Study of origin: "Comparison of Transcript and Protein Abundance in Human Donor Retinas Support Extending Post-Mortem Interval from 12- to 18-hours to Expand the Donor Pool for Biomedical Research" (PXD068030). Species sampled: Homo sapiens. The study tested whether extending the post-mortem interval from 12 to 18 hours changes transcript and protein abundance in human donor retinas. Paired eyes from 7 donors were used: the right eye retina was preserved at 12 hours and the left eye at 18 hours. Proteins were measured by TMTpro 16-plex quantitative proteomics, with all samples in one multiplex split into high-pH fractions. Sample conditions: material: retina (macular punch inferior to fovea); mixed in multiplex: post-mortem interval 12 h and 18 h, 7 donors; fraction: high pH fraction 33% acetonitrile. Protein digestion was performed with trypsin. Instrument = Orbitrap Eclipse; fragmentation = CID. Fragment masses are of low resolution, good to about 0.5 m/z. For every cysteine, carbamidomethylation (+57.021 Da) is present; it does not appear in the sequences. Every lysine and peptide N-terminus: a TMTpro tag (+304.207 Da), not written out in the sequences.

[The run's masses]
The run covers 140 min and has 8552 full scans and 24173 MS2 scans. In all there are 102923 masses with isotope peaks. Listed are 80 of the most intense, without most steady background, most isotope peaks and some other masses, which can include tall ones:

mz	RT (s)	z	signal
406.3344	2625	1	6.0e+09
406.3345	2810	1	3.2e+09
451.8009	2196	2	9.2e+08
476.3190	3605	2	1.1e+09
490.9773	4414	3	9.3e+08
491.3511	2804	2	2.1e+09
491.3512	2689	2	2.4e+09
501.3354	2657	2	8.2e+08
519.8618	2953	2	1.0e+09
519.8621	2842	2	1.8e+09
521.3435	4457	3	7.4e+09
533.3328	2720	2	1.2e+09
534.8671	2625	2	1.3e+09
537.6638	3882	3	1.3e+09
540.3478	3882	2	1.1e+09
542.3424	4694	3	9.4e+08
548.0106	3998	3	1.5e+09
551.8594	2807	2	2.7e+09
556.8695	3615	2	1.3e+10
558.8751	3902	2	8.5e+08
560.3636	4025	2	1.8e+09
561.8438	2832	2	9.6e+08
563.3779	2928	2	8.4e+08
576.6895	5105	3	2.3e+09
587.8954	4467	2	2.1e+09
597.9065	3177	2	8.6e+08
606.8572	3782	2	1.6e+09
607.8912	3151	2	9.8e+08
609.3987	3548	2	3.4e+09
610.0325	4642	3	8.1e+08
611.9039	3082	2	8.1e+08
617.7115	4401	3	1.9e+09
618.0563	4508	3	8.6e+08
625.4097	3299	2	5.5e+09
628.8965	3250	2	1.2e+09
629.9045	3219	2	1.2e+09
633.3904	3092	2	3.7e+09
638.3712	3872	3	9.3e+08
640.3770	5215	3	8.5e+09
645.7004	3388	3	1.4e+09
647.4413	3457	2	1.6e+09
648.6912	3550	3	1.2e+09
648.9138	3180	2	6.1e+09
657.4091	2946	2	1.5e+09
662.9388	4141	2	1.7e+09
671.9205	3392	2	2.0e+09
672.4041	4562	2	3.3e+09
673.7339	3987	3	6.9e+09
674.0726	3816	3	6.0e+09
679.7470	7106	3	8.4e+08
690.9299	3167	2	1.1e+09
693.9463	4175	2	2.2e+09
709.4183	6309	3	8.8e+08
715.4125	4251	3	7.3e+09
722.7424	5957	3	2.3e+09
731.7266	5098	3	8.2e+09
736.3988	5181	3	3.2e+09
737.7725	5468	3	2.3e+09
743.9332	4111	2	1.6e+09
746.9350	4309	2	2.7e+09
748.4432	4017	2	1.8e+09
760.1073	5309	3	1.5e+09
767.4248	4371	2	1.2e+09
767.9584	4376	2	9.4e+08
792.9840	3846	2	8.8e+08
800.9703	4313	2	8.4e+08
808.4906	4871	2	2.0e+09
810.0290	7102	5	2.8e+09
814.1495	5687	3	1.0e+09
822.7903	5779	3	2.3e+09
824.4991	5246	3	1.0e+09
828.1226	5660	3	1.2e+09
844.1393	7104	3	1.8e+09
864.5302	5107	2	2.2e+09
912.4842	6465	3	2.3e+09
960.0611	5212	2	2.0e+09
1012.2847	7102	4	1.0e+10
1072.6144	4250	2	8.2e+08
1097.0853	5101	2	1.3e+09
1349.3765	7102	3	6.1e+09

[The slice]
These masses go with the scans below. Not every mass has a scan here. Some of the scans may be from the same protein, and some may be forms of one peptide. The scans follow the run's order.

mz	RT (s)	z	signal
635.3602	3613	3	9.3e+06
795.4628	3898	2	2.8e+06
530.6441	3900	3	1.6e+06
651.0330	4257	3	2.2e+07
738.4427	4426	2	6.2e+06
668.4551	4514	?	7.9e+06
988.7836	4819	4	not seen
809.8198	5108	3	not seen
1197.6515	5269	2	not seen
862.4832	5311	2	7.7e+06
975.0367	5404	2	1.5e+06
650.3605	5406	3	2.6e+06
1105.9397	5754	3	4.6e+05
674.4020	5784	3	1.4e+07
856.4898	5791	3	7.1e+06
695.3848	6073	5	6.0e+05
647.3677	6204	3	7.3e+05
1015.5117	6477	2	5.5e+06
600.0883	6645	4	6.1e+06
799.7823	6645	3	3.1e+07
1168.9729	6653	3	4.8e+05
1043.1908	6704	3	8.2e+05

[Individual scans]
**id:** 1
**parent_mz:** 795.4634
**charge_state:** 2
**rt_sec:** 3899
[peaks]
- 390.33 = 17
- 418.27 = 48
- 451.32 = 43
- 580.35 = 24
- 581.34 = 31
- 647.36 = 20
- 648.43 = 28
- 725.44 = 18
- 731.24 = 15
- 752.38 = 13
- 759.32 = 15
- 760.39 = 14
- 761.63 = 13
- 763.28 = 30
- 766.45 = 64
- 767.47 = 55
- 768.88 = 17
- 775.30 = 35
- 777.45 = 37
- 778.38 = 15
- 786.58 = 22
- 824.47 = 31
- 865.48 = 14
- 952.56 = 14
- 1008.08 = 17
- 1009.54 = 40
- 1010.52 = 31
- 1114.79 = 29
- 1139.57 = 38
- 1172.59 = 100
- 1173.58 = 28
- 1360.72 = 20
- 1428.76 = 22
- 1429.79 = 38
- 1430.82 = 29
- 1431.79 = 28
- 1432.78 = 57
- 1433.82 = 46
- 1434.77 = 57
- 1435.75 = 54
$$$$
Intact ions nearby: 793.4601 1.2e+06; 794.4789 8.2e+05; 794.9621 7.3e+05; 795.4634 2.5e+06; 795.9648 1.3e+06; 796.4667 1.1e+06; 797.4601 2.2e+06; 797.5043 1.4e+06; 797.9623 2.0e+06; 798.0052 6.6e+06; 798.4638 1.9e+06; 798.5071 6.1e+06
Assignment: IYGSVWEK (near certain)
From: Sphingomyelin synthase-related protein 1 (SAMD8, Q96LT4)
Labelled peaks: 390.33 is a1, 418.27 is b1, 451.32 is y1, 580.35 is y2, 581.34 is b2, 725.44 is b4, 766.45 is y3, 786.58 is precursor-H2O^2, 824.47 is b5, 865.48 is y4, 952.56 is y5, 1009.54 is y6, 1139.57 is b7, 1172.59 is y7, 1173.58 is y7 M+1

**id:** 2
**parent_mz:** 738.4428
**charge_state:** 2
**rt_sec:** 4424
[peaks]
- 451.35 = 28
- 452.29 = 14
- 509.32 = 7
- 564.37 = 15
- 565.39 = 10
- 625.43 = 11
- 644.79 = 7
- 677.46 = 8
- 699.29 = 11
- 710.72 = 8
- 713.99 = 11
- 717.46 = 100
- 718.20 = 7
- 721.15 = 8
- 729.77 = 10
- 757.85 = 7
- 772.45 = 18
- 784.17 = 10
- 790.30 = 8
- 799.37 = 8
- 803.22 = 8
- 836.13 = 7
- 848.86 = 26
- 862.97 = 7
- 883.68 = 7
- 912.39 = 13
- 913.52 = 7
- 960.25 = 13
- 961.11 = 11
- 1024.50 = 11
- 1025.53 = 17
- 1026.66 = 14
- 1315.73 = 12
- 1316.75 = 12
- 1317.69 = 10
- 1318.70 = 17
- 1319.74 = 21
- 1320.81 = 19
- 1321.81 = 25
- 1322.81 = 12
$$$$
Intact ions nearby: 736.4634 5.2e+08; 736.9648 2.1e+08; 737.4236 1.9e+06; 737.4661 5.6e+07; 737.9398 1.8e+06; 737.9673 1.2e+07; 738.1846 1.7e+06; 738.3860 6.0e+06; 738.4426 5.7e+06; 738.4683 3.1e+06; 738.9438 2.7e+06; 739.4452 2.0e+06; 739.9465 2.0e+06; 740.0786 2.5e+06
Assignment: FSMEILK (likely); or FSMELLK (long shot)
Mass alone cannot separate the I and L versions.
From: Alanine--tRNA ligase, mitochondrial (AARS2, Q5JTZ9) (or a close relative)
Labelled peaks, assuming the first: 451.35 is y1, 452.29 is b1, 564.37 is y2, 677.46 is y3, 799.37 is b4, 912.39 is b5, 913.52 is b5 M+1, 1024.50 is y6, 1025.53 is b6

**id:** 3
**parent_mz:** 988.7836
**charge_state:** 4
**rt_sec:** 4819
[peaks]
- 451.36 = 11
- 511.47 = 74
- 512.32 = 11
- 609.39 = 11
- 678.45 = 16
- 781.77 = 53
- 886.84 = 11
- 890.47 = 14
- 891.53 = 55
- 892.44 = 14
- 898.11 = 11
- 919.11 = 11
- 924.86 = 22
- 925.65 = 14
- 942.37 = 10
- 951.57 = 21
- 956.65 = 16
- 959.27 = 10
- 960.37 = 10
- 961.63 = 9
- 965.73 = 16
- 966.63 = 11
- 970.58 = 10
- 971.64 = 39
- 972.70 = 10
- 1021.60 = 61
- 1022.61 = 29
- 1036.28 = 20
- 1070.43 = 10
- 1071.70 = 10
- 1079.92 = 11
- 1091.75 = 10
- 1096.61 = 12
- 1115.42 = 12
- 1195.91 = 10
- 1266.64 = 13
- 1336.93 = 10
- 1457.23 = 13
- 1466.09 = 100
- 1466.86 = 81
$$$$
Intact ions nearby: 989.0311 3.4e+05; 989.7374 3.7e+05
Assignment: FSGFGSGAGGKPLEGLSN[+0.9840]GNNITSAPPFASAK as its M+1 isotope (toss-up); or FSGFGSGAGGKPLEGLSNGNN[+0.9840]ITSAPPFASAK as its M+1 isotope (long shot); or FSGFGSGAGGKPLEGLSNGN[+0.9840]NITSAPPFASAK as its M+1 isotope (long shot)
From: Nuclear pore complex protein Nup50 (NUP50, Q9UKX7)
Labelled peaks, assuming the first: 451.36 is y1, 511.47 is a2 or y7^2, 609.39 is y3, 781.77 is b11^2, 886.84 is b13^2, 1021.60 is y7, 1022.61 is y7 M+1, 1036.28 is b16^2, 1070.43 is y28^3 or b17-H2O^2, 1079.92 is b17^2, 1195.91 is y21^2, 1466.09 is b25^2

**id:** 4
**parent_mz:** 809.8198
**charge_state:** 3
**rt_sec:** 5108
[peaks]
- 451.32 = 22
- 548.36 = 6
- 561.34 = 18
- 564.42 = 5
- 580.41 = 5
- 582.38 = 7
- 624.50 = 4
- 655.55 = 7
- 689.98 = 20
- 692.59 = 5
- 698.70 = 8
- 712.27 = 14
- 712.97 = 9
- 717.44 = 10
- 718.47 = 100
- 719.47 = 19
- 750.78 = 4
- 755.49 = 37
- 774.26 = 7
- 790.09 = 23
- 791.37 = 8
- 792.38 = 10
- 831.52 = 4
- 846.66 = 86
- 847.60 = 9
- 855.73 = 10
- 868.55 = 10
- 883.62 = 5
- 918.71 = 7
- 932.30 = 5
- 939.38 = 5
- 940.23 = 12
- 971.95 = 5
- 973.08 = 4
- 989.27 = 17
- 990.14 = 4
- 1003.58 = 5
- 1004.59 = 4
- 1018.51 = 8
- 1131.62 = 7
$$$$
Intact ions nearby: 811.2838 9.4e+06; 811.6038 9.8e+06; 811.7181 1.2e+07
Assignment: QQPPLGPSSSLLSLPGLK (very likely)
From: TBC1 domain family member 10B (TBC1D10B, Q4KMP7)
Labelled peaks: 451.32 is y1, 561.34 is b2, 564.42 is y2, 689.98 is b11-H2O^2, 718.47 is y4, 719.47 is y4 M+1, 755.49 is b4 or b12^2, 790.09 is b13-H2O^2, 831.52 is y5, 846.66 is b14-H2O^2, 855.73 is b14^2, 868.55 is b5, 918.71 is y6, 989.27 is b17^2 or y17-H2O^2

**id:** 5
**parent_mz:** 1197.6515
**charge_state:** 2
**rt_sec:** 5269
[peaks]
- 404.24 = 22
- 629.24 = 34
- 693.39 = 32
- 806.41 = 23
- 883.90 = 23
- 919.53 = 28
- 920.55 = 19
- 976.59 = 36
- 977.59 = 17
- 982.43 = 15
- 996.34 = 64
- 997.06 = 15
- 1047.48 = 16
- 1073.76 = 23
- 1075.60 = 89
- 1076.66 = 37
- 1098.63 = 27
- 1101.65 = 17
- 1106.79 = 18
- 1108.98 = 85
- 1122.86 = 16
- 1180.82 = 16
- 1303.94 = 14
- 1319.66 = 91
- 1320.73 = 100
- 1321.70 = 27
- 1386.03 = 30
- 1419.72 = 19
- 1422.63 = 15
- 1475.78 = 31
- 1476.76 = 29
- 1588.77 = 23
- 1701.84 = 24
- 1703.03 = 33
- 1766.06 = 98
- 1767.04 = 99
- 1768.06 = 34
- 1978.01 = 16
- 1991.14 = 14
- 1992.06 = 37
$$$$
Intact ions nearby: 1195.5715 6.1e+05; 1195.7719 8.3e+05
Assignment: LCDLLGVPRPQLVPQPGAC (very likely)
From: Tubulin-specific chaperone D (TBCD, Q9BTW9)
Labelled peaks: 404.24 is y4, 629.24 is y6, 693.39 is b3, 806.41 is b4, 919.53 is b5, 920.55 is b5 M+1, 976.59 is b6, 977.59 is b6 M+1, 996.34 is b15^2, 1047.48 is a7, 1075.60 is b7, 1076.66 is b7 M+1, 1319.66 is y12, 1475.78 is y14, 1476.76 is y14 M+1, 1588.77 is y15, 1701.84 is y16, 1766.06 is b13, 1767.04 is b13 M+1, 1991.14 is b15

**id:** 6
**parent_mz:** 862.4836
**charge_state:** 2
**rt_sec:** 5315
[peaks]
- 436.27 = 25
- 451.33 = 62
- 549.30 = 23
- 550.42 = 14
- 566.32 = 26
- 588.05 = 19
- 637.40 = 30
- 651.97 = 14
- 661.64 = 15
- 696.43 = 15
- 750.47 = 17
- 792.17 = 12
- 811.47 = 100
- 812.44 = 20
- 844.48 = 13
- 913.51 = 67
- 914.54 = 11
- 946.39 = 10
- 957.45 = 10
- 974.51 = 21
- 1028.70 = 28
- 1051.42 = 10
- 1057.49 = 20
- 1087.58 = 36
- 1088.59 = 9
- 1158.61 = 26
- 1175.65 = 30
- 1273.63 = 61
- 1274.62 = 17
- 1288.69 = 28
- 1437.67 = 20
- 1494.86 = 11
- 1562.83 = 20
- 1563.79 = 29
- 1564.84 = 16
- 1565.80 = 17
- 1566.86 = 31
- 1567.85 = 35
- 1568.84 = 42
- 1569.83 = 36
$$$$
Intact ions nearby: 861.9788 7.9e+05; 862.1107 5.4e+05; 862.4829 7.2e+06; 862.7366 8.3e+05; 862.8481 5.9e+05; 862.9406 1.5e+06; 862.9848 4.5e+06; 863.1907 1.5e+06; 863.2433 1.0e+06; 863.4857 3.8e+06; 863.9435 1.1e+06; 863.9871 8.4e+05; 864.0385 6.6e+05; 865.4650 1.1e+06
Assignment: MLFDYLADK (near certain)
From: Eukaryotic translation initiation factor 3 subunit E (EIF3E, P60228)
Labelled peaks: 436.27 is b1, 451.33 is y1, 549.30 is b2, 566.32 is y2, 637.40 is y3, 696.43 is b3, 750.47 is y4, 811.47 is b4, 812.44 is b4 M+1, 913.51 is y5, 914.54 is y5 M+1, 974.51 is b5, 1028.70 is y6, 1087.58 is b6, 1088.59 is b6 M+1, 1158.61 is b7, 1175.65 is y7, 1273.63 is b8, 1274.62 is b8 M+1, 1288.69 is y8

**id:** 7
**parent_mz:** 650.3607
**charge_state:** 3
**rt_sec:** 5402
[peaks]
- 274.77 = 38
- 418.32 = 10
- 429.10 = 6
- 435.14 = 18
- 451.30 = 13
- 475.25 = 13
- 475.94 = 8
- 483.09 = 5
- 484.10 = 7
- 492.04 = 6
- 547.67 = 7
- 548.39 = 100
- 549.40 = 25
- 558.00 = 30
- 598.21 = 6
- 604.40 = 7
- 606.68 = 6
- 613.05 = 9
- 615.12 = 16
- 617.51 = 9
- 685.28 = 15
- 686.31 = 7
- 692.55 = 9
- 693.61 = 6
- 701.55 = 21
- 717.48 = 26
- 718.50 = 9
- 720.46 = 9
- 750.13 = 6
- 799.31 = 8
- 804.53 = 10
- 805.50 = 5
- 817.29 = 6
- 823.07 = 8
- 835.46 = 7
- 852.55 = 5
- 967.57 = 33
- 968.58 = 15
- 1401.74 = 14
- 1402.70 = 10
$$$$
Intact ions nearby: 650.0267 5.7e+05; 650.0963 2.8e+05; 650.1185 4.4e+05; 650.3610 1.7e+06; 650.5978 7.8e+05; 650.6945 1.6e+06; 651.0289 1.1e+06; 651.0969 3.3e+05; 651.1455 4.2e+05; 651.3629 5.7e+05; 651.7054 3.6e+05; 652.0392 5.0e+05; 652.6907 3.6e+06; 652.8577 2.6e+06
Assignment: LWISYFDGDPK (near certain)
From: Alanine--tRNA ligase, mitochondrial (AARS2, Q5JTZ9)
Labelled peaks: 274.77 is y2^2, 418.32 is b1, 451.30 is y1, 475.25 is b5-H2O^2, 492.04 is y6^2, 548.39 is y2, 549.40 is y2 M+1, 558.00 is b6^2, 604.40 is b2, 615.12 is b7^2, 692.55 is b9-H2O^2, 701.55 is b9^2, 717.48 is b3, 718.50 is b3 M+1, 720.46 is y4, 750.13 is b10^2, 804.53 is b4, 805.50 is b4 M+1, 835.46 is y5, 967.57 is b5, 968.58 is b5 M+1, 1401.74 is b9, 1402.70 is b9 M+1

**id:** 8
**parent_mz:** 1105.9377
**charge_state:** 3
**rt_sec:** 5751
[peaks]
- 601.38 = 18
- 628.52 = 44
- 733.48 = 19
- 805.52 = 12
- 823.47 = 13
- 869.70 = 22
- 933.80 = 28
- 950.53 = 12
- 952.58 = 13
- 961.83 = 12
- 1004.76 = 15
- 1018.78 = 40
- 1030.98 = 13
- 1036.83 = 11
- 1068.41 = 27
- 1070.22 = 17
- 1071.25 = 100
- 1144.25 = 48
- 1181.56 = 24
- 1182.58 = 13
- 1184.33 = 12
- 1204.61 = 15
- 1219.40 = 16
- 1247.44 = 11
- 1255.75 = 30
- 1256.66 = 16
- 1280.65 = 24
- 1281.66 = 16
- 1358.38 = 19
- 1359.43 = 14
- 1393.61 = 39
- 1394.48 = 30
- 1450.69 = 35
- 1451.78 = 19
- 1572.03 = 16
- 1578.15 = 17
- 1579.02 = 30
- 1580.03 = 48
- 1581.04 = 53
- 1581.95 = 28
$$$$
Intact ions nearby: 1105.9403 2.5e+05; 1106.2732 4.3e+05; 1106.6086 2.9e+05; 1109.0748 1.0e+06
Assignment: YQNLKPIGSGAQGIVCAAYDAILER (near certain)
From: Mitogen-activated protein kinase 8 (MAPK8, P45983)
Labelled peaks: 601.38 is y5, 628.52 is b5^2, 733.48 is b7^2, 805.52 is b9^2 or b4-H2O, 823.47 is b4, 869.70 is b11^2 or y22^3, 933.80 is b12^2, 950.53 is y8, 1018.78 is b14^2, 1030.98 is y20^2, 1068.41 is b15^2, 1181.56 is y10, 1182.58 is y10 M+1, 1219.40 is b18^2, 1247.44 is y21^2, 1255.75 is b5, 1256.66 is b5 M+1, 1280.65 is y11, 1281.66 is y11 M+1, 1358.38 is b20^2, 1393.61 is b21^2 or y12, 1450.69 is y13, 1451.78 is y13 M+1

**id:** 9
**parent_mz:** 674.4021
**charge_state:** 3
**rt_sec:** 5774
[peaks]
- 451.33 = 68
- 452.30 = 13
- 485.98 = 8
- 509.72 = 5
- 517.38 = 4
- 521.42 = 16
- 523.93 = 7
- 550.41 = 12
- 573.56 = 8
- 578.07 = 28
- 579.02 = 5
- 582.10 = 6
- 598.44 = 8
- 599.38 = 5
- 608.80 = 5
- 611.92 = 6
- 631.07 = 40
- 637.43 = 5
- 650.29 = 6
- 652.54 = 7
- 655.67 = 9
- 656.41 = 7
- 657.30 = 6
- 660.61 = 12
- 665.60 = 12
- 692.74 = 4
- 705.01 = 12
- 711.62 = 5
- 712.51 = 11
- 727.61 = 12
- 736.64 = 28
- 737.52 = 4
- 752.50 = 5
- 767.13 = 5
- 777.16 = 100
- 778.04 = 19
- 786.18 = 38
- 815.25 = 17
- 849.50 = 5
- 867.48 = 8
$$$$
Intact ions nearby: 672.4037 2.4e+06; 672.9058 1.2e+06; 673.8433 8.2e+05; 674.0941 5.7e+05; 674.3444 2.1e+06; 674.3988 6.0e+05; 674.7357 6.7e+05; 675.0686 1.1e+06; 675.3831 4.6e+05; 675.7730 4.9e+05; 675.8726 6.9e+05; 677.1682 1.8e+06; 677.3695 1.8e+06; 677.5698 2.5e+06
Assignment: VLPWLGAIDDSVK (very likely)
From: TATA-binding protein-associated factor 172 (BTAF1, O14981)
Labelled peaks: 451.33 is y1, 452.30 is y1 M+1, 485.98 is b6^2, 517.38 is b2, 521.42 is b7^2, 550.41 is y2, 578.07 is b8^2, 637.43 is y3, 727.61 is b11-H2O^2, 736.64 is b11^2, 752.50 is y4, 777.16 is b12-H2O^2, 786.18 is b12^2, 849.50 is y5-H2O, 867.48 is y5

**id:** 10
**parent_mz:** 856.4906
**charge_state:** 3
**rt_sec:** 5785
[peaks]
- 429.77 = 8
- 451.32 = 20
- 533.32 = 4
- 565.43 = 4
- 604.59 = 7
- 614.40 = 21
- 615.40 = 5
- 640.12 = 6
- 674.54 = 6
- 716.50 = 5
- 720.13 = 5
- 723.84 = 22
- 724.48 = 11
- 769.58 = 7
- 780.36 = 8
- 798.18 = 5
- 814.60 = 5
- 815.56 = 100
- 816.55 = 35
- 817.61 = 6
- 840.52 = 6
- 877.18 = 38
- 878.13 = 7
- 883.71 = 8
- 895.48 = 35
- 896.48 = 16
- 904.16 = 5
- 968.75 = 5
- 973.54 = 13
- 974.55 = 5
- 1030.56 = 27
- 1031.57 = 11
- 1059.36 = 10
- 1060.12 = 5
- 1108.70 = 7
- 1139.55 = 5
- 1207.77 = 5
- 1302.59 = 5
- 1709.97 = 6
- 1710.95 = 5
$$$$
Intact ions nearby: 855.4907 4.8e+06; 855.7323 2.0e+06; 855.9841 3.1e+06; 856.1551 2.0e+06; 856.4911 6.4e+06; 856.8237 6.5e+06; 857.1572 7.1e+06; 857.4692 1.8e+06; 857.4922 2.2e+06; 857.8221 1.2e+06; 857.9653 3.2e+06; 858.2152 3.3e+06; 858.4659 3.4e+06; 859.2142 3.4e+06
Assignment: VQALVPPVVACVGDPFYK (near certain)
From: Cullin-associated NEDD8-dissociated protein 1 (CAND1, Q86VP6)
Labelled peaks: 429.77 is y4^2, 451.32 is y1, 565.43 is y7^2, 604.59 is b9^2, 614.40 is y2, 615.40 is y2 M+1, 640.12 is b10^2, 716.50 is b4, 720.13 is b11^2, 769.58 is b12^2, 798.18 is b13^2, 815.56 is b5, 816.55 is b5 M+1, 840.52 is y4-H2O, 877.18 is y13^2, 895.48 is b15-H2O^2 or b6-NH3, 904.16 is b15^2, 968.75 is b16-H2O^2, 973.54 is y5, 974.55 is y5 M+1, 1030.56 is y6, 1031.57 is y6 M+1, 1059.36 is b17^2, 1108.70 is b8, 1207.77 is b9, 1709.97 is b14, 1710.95 is b14 M+1

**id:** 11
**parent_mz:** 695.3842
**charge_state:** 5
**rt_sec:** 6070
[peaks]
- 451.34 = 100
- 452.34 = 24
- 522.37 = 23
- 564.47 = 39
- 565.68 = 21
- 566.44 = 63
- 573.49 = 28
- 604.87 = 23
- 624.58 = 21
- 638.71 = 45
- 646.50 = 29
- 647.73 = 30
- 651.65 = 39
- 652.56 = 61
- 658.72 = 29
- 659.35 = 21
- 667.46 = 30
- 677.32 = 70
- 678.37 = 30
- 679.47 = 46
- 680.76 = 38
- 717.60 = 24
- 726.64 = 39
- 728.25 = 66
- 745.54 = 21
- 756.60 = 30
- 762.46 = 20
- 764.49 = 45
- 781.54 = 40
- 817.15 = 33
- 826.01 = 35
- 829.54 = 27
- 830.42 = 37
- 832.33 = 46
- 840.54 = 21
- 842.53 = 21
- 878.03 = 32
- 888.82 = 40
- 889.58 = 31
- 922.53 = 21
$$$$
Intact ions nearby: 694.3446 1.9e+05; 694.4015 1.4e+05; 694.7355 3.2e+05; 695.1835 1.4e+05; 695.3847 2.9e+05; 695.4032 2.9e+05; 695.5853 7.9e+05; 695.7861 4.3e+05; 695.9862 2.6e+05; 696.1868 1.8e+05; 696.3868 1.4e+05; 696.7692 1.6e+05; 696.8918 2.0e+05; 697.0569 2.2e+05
Assignment: LDIFEFLNHVEDGLKDHYDIK (near certain)
From: Cullin-associated NEDD8-dissociated protein 1 (CAND1, Q86VP6)
Labelled peaks: 451.34 is y1, 452.34 is y1 M+1, 564.47 is y2, 604.87 is y10^3, 646.50 is b3, 679.47 is y3, 717.60 is b9^2, 726.64 is y13^3, 832.33 is b16^3, 842.53 is y4, 878.03 is b17^3, 922.53 is b5

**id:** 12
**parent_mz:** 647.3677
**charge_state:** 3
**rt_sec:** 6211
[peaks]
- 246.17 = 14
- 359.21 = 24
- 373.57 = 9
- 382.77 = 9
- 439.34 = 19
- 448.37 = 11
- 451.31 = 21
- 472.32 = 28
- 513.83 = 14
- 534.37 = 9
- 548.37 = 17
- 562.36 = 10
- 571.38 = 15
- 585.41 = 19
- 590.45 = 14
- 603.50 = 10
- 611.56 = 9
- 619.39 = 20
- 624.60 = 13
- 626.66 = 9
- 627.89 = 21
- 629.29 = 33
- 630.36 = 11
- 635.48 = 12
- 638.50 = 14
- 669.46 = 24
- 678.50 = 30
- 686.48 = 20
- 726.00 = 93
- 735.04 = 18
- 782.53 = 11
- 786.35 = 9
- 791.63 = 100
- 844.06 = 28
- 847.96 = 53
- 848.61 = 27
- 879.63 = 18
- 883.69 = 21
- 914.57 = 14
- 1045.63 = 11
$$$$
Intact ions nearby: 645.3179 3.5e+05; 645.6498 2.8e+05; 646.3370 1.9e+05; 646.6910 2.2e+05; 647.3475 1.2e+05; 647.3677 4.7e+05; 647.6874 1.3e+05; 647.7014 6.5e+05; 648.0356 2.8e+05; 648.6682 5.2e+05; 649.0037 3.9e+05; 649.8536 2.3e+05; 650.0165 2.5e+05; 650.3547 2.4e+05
Assignment: AAM[+15.9949]TSLMDLTLLLAR (very likely)
From: Tubulin-specific chaperone D (TBCD, Q9BTW9)
Labelled peaks: 246.17 is y2, 359.21 is y3, 472.32 is y4, 513.83 is b7^2, 562.36 is b8-H2O^2, 585.41 is y5, 627.89 is b9^2, 669.46 is y6-NH3 or b10-H2O^2, 678.50 is b10^2, 686.48 is y6, 726.00 is b11-H2O^2, 735.04 is b11^2, 791.63 is b12^2, 847.96 is b13^2, 883.69 is b14^2, 914.57 is y8, 1045.63 is y9

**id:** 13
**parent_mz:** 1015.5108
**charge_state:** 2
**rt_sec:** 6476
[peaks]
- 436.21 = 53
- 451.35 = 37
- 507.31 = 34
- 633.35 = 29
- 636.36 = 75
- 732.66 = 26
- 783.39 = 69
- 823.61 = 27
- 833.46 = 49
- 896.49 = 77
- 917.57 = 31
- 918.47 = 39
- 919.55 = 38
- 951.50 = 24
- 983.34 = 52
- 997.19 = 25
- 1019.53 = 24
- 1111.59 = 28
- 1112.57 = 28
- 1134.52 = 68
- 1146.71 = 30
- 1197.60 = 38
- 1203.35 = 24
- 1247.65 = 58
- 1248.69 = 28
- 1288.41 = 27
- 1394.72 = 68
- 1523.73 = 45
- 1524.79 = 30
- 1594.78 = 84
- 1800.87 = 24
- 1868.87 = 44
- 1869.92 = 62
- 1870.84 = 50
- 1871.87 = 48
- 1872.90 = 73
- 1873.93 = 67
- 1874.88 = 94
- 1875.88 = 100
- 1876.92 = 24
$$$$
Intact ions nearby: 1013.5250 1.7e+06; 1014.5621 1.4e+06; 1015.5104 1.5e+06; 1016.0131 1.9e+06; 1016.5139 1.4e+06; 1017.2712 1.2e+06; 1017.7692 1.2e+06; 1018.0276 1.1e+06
Assignment: MAEFLDWSLCNLAR (near certain)
From: Tubulin-specific chaperone D (TBCD, Q9BTW9)
Labelled peaks: 436.21 is b1, 507.31 is b2, 633.35 is y5, 636.36 is b3, 783.39 is b4, 833.46 is y7, 896.49 is b5, 1019.53 is y8, 1134.52 is y9, 1197.60 is b7, 1247.65 is y10, 1248.69 is y10 M+1, 1394.72 is y11, 1523.73 is y12, 1524.79 is y12 M+1, 1594.78 is y13

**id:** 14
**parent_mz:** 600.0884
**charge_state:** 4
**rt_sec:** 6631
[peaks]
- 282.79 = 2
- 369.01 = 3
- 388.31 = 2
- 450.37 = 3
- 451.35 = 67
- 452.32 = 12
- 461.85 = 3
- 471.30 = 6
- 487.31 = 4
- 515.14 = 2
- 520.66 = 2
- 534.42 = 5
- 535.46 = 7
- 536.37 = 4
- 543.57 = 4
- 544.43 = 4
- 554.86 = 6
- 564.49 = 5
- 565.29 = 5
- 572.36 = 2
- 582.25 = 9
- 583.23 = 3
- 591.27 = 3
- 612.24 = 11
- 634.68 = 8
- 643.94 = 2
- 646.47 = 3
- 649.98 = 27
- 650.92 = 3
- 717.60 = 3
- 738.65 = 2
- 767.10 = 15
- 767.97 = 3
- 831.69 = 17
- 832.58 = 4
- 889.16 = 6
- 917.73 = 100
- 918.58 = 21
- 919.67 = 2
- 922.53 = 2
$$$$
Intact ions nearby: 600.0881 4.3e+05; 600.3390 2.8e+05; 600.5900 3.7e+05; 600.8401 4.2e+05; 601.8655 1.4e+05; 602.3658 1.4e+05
Relative to scan 11, the neutral mass is about 1075.56 Da lighter. Recurring here: that scan's b3, b5, b9^2, y1 and y2.
Assignment: LDIFEFLNHVEDGLK (near certain)
From: Cullin-associated NEDD8-dissociated protein 1 (CAND1, Q86VP6)
Labelled peaks: 282.79 is y2^2, 451.35 is y1, 452.32 is y1 M+1, 564.49 is y2, 646.47 is b3, 717.60 is b9^2, 738.65 is y10^2, 767.10 is b10^2, 831.69 is b11^2, 889.16 is b12^2, 917.73 is b13^2, 922.53 is b5

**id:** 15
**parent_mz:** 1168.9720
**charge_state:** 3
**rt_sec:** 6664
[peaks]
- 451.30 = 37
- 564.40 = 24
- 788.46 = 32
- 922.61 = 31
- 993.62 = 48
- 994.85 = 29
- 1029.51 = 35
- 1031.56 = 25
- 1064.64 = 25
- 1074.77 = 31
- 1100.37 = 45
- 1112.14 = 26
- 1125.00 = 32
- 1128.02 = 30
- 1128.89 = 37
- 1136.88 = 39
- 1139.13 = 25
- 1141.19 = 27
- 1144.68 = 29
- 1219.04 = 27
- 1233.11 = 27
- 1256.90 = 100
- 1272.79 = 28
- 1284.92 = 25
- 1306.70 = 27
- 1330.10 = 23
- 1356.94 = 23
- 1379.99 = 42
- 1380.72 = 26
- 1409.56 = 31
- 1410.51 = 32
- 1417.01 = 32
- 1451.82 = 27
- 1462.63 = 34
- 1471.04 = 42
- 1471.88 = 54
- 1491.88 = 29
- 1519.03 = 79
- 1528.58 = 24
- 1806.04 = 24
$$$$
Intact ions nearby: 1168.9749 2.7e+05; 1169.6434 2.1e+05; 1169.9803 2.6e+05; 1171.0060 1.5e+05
Assignment: GLTIVGSVIQGSFLESYGEAQAAEQTIK (very likely)
From: Solute carrier family 12 member 4 (SLC12A4, Q9UP95)
Labelled peaks: 451.30 is y1, 564.40 is y2, 788.46 is b5, 922.61 is y5, 993.62 is y6, 1031.56 is b8, 1064.64 is y7, 1144.68 is b9, 1256.90 is b22^2, 1272.79 is b10, 1356.94 is b24^2, 1471.04 is b26^2, 1519.03 is b27-H2O^2, 1806.04 is b15

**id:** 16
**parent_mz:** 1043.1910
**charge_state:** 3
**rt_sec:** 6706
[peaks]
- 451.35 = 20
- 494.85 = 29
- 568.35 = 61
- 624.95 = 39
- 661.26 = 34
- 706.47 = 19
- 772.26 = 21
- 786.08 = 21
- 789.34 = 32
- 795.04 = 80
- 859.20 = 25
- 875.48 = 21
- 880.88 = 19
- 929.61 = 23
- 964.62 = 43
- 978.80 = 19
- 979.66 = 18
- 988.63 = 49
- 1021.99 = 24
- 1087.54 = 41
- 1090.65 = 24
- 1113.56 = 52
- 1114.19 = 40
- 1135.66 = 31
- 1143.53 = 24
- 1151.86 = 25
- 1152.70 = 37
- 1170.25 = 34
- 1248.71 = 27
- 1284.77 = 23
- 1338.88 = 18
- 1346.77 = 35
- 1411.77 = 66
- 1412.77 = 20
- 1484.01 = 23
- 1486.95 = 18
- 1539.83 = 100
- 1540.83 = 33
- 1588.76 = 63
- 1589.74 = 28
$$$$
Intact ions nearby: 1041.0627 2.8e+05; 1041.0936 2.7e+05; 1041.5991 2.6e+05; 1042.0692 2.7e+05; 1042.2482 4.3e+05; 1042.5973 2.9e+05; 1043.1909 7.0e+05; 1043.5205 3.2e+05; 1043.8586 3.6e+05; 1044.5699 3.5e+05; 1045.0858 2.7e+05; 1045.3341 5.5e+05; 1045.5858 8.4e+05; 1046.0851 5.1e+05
Assignment: DNIIDLFLYQPQYLNAIQTM[+15.9949]CPH (very likely)
From: Eukaryotic translation initiation factor 3 subunit E (EIF3E, P60228)
Labelled peaks: 494.85 is b6^2, 568.35 is b7^2, 624.95 is b8^2, 661.26 is y5, 706.47 is b9^2, 772.26 is y6-NH3, 786.08 is y13-H2O^2, 789.34 is y6, 795.04 is y13^2, 859.20 is y14^2, 875.48 is b5, 964.62 is b13^2, 988.63 is b6, 1087.54 is y9, 1113.56 is b16^2, 1135.66 is b7, 1170.25 is b17^2, 1248.71 is b8, 1284.77 is b19^2, 1411.77 is b9, 1412.77 is b9 M+1, 1486.95 is b22^2, 1539.83 is b10, 1540.83 is b10 M+1, 1588.76 is y13, 1589.74 is y13 M+1

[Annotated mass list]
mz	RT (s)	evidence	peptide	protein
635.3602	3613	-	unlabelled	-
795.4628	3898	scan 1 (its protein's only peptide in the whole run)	IYGSVWEK	SAMD8 (rests on one peptide)
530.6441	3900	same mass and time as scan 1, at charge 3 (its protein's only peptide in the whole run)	IYGSVWEK	SAMD8 (rests on one peptide)
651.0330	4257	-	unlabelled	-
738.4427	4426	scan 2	FSMEILK (I or L uncertain)	AARS2 (or a close relative)
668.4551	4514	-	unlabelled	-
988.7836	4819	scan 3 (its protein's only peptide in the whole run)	FSGFGSGAGGKPLEGLSN[+0.9840]GNNITSAPPFASAK as its M+1 isotope (uncertain)	NUP50 (rests on one peptide)
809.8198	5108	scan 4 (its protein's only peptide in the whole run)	QQPPLGPSSSLLSLPGLK	TBC1D10B (rests on one peptide)
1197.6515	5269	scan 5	LCDLLGVPRPQLVPQPGAC	TBCD
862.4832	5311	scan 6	MLFDYLADK	EIF3E
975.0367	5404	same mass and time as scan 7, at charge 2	LWISYFDGDPK	AARS2
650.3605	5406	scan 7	LWISYFDGDPK	AARS2
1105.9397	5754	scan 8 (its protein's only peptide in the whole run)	YQNLKPIGSGAQGIVCAAYDAILER	MAPK8 (rests on one peptide)
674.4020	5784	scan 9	VLPWLGAIDDSVK	BTAF1
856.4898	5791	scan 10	VQALVPPVVACVGDPFYK	CAND1
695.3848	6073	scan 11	LDIFEFLNHVEDGLKDHYDIK	CAND1
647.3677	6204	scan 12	AAM[+15.9949]TSLMDLTLLLAR	TBCD
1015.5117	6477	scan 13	MAEFLDWSLCNLAR	TBCD
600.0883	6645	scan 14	LDIFEFLNHVEDGLK	CAND1
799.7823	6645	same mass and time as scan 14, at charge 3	LDIFEFLNHVEDGLK	CAND1
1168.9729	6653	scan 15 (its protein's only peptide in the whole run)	GLTIVGSVIQGSFLESYGEAQAAEQTIK	SLC12A4 (rests on one peptide)
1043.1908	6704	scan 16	DNIIDLFLYQPQYLNAIQTM[+15.9949]CPH	EIF3E

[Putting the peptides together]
- Scans 2 and 7: 2 peptides of Alanine--tRNA ligase, mitochondrial (AARS2, Q5JTZ9). These scans cover residues 167-177 and 360-366 of its 985 residues. 1 of the peptides could also come from a close relative.
- Scans 5, 12 and 13: 3 peptides of Tubulin-specific chaperone D (TBCD, Q9BTW9). These scans cover residues 225-238, 874-888 and 1174-1192 of its 1192 residues.
- Scans 6 and 16: 2 peptides of Eukaryotic translation initiation factor 3 subunit E (EIF3E, P60228). These scans cover residues 112-120 and 230-252 of its 445 residues.
- Scans 10, 11 and 14: 3 peptides of Cullin-associated NEDD8-dissociated protein 1 (CAND1, Q86VP6). These scans cover residues 517-534 and 1100-1120 of its 1230 residues.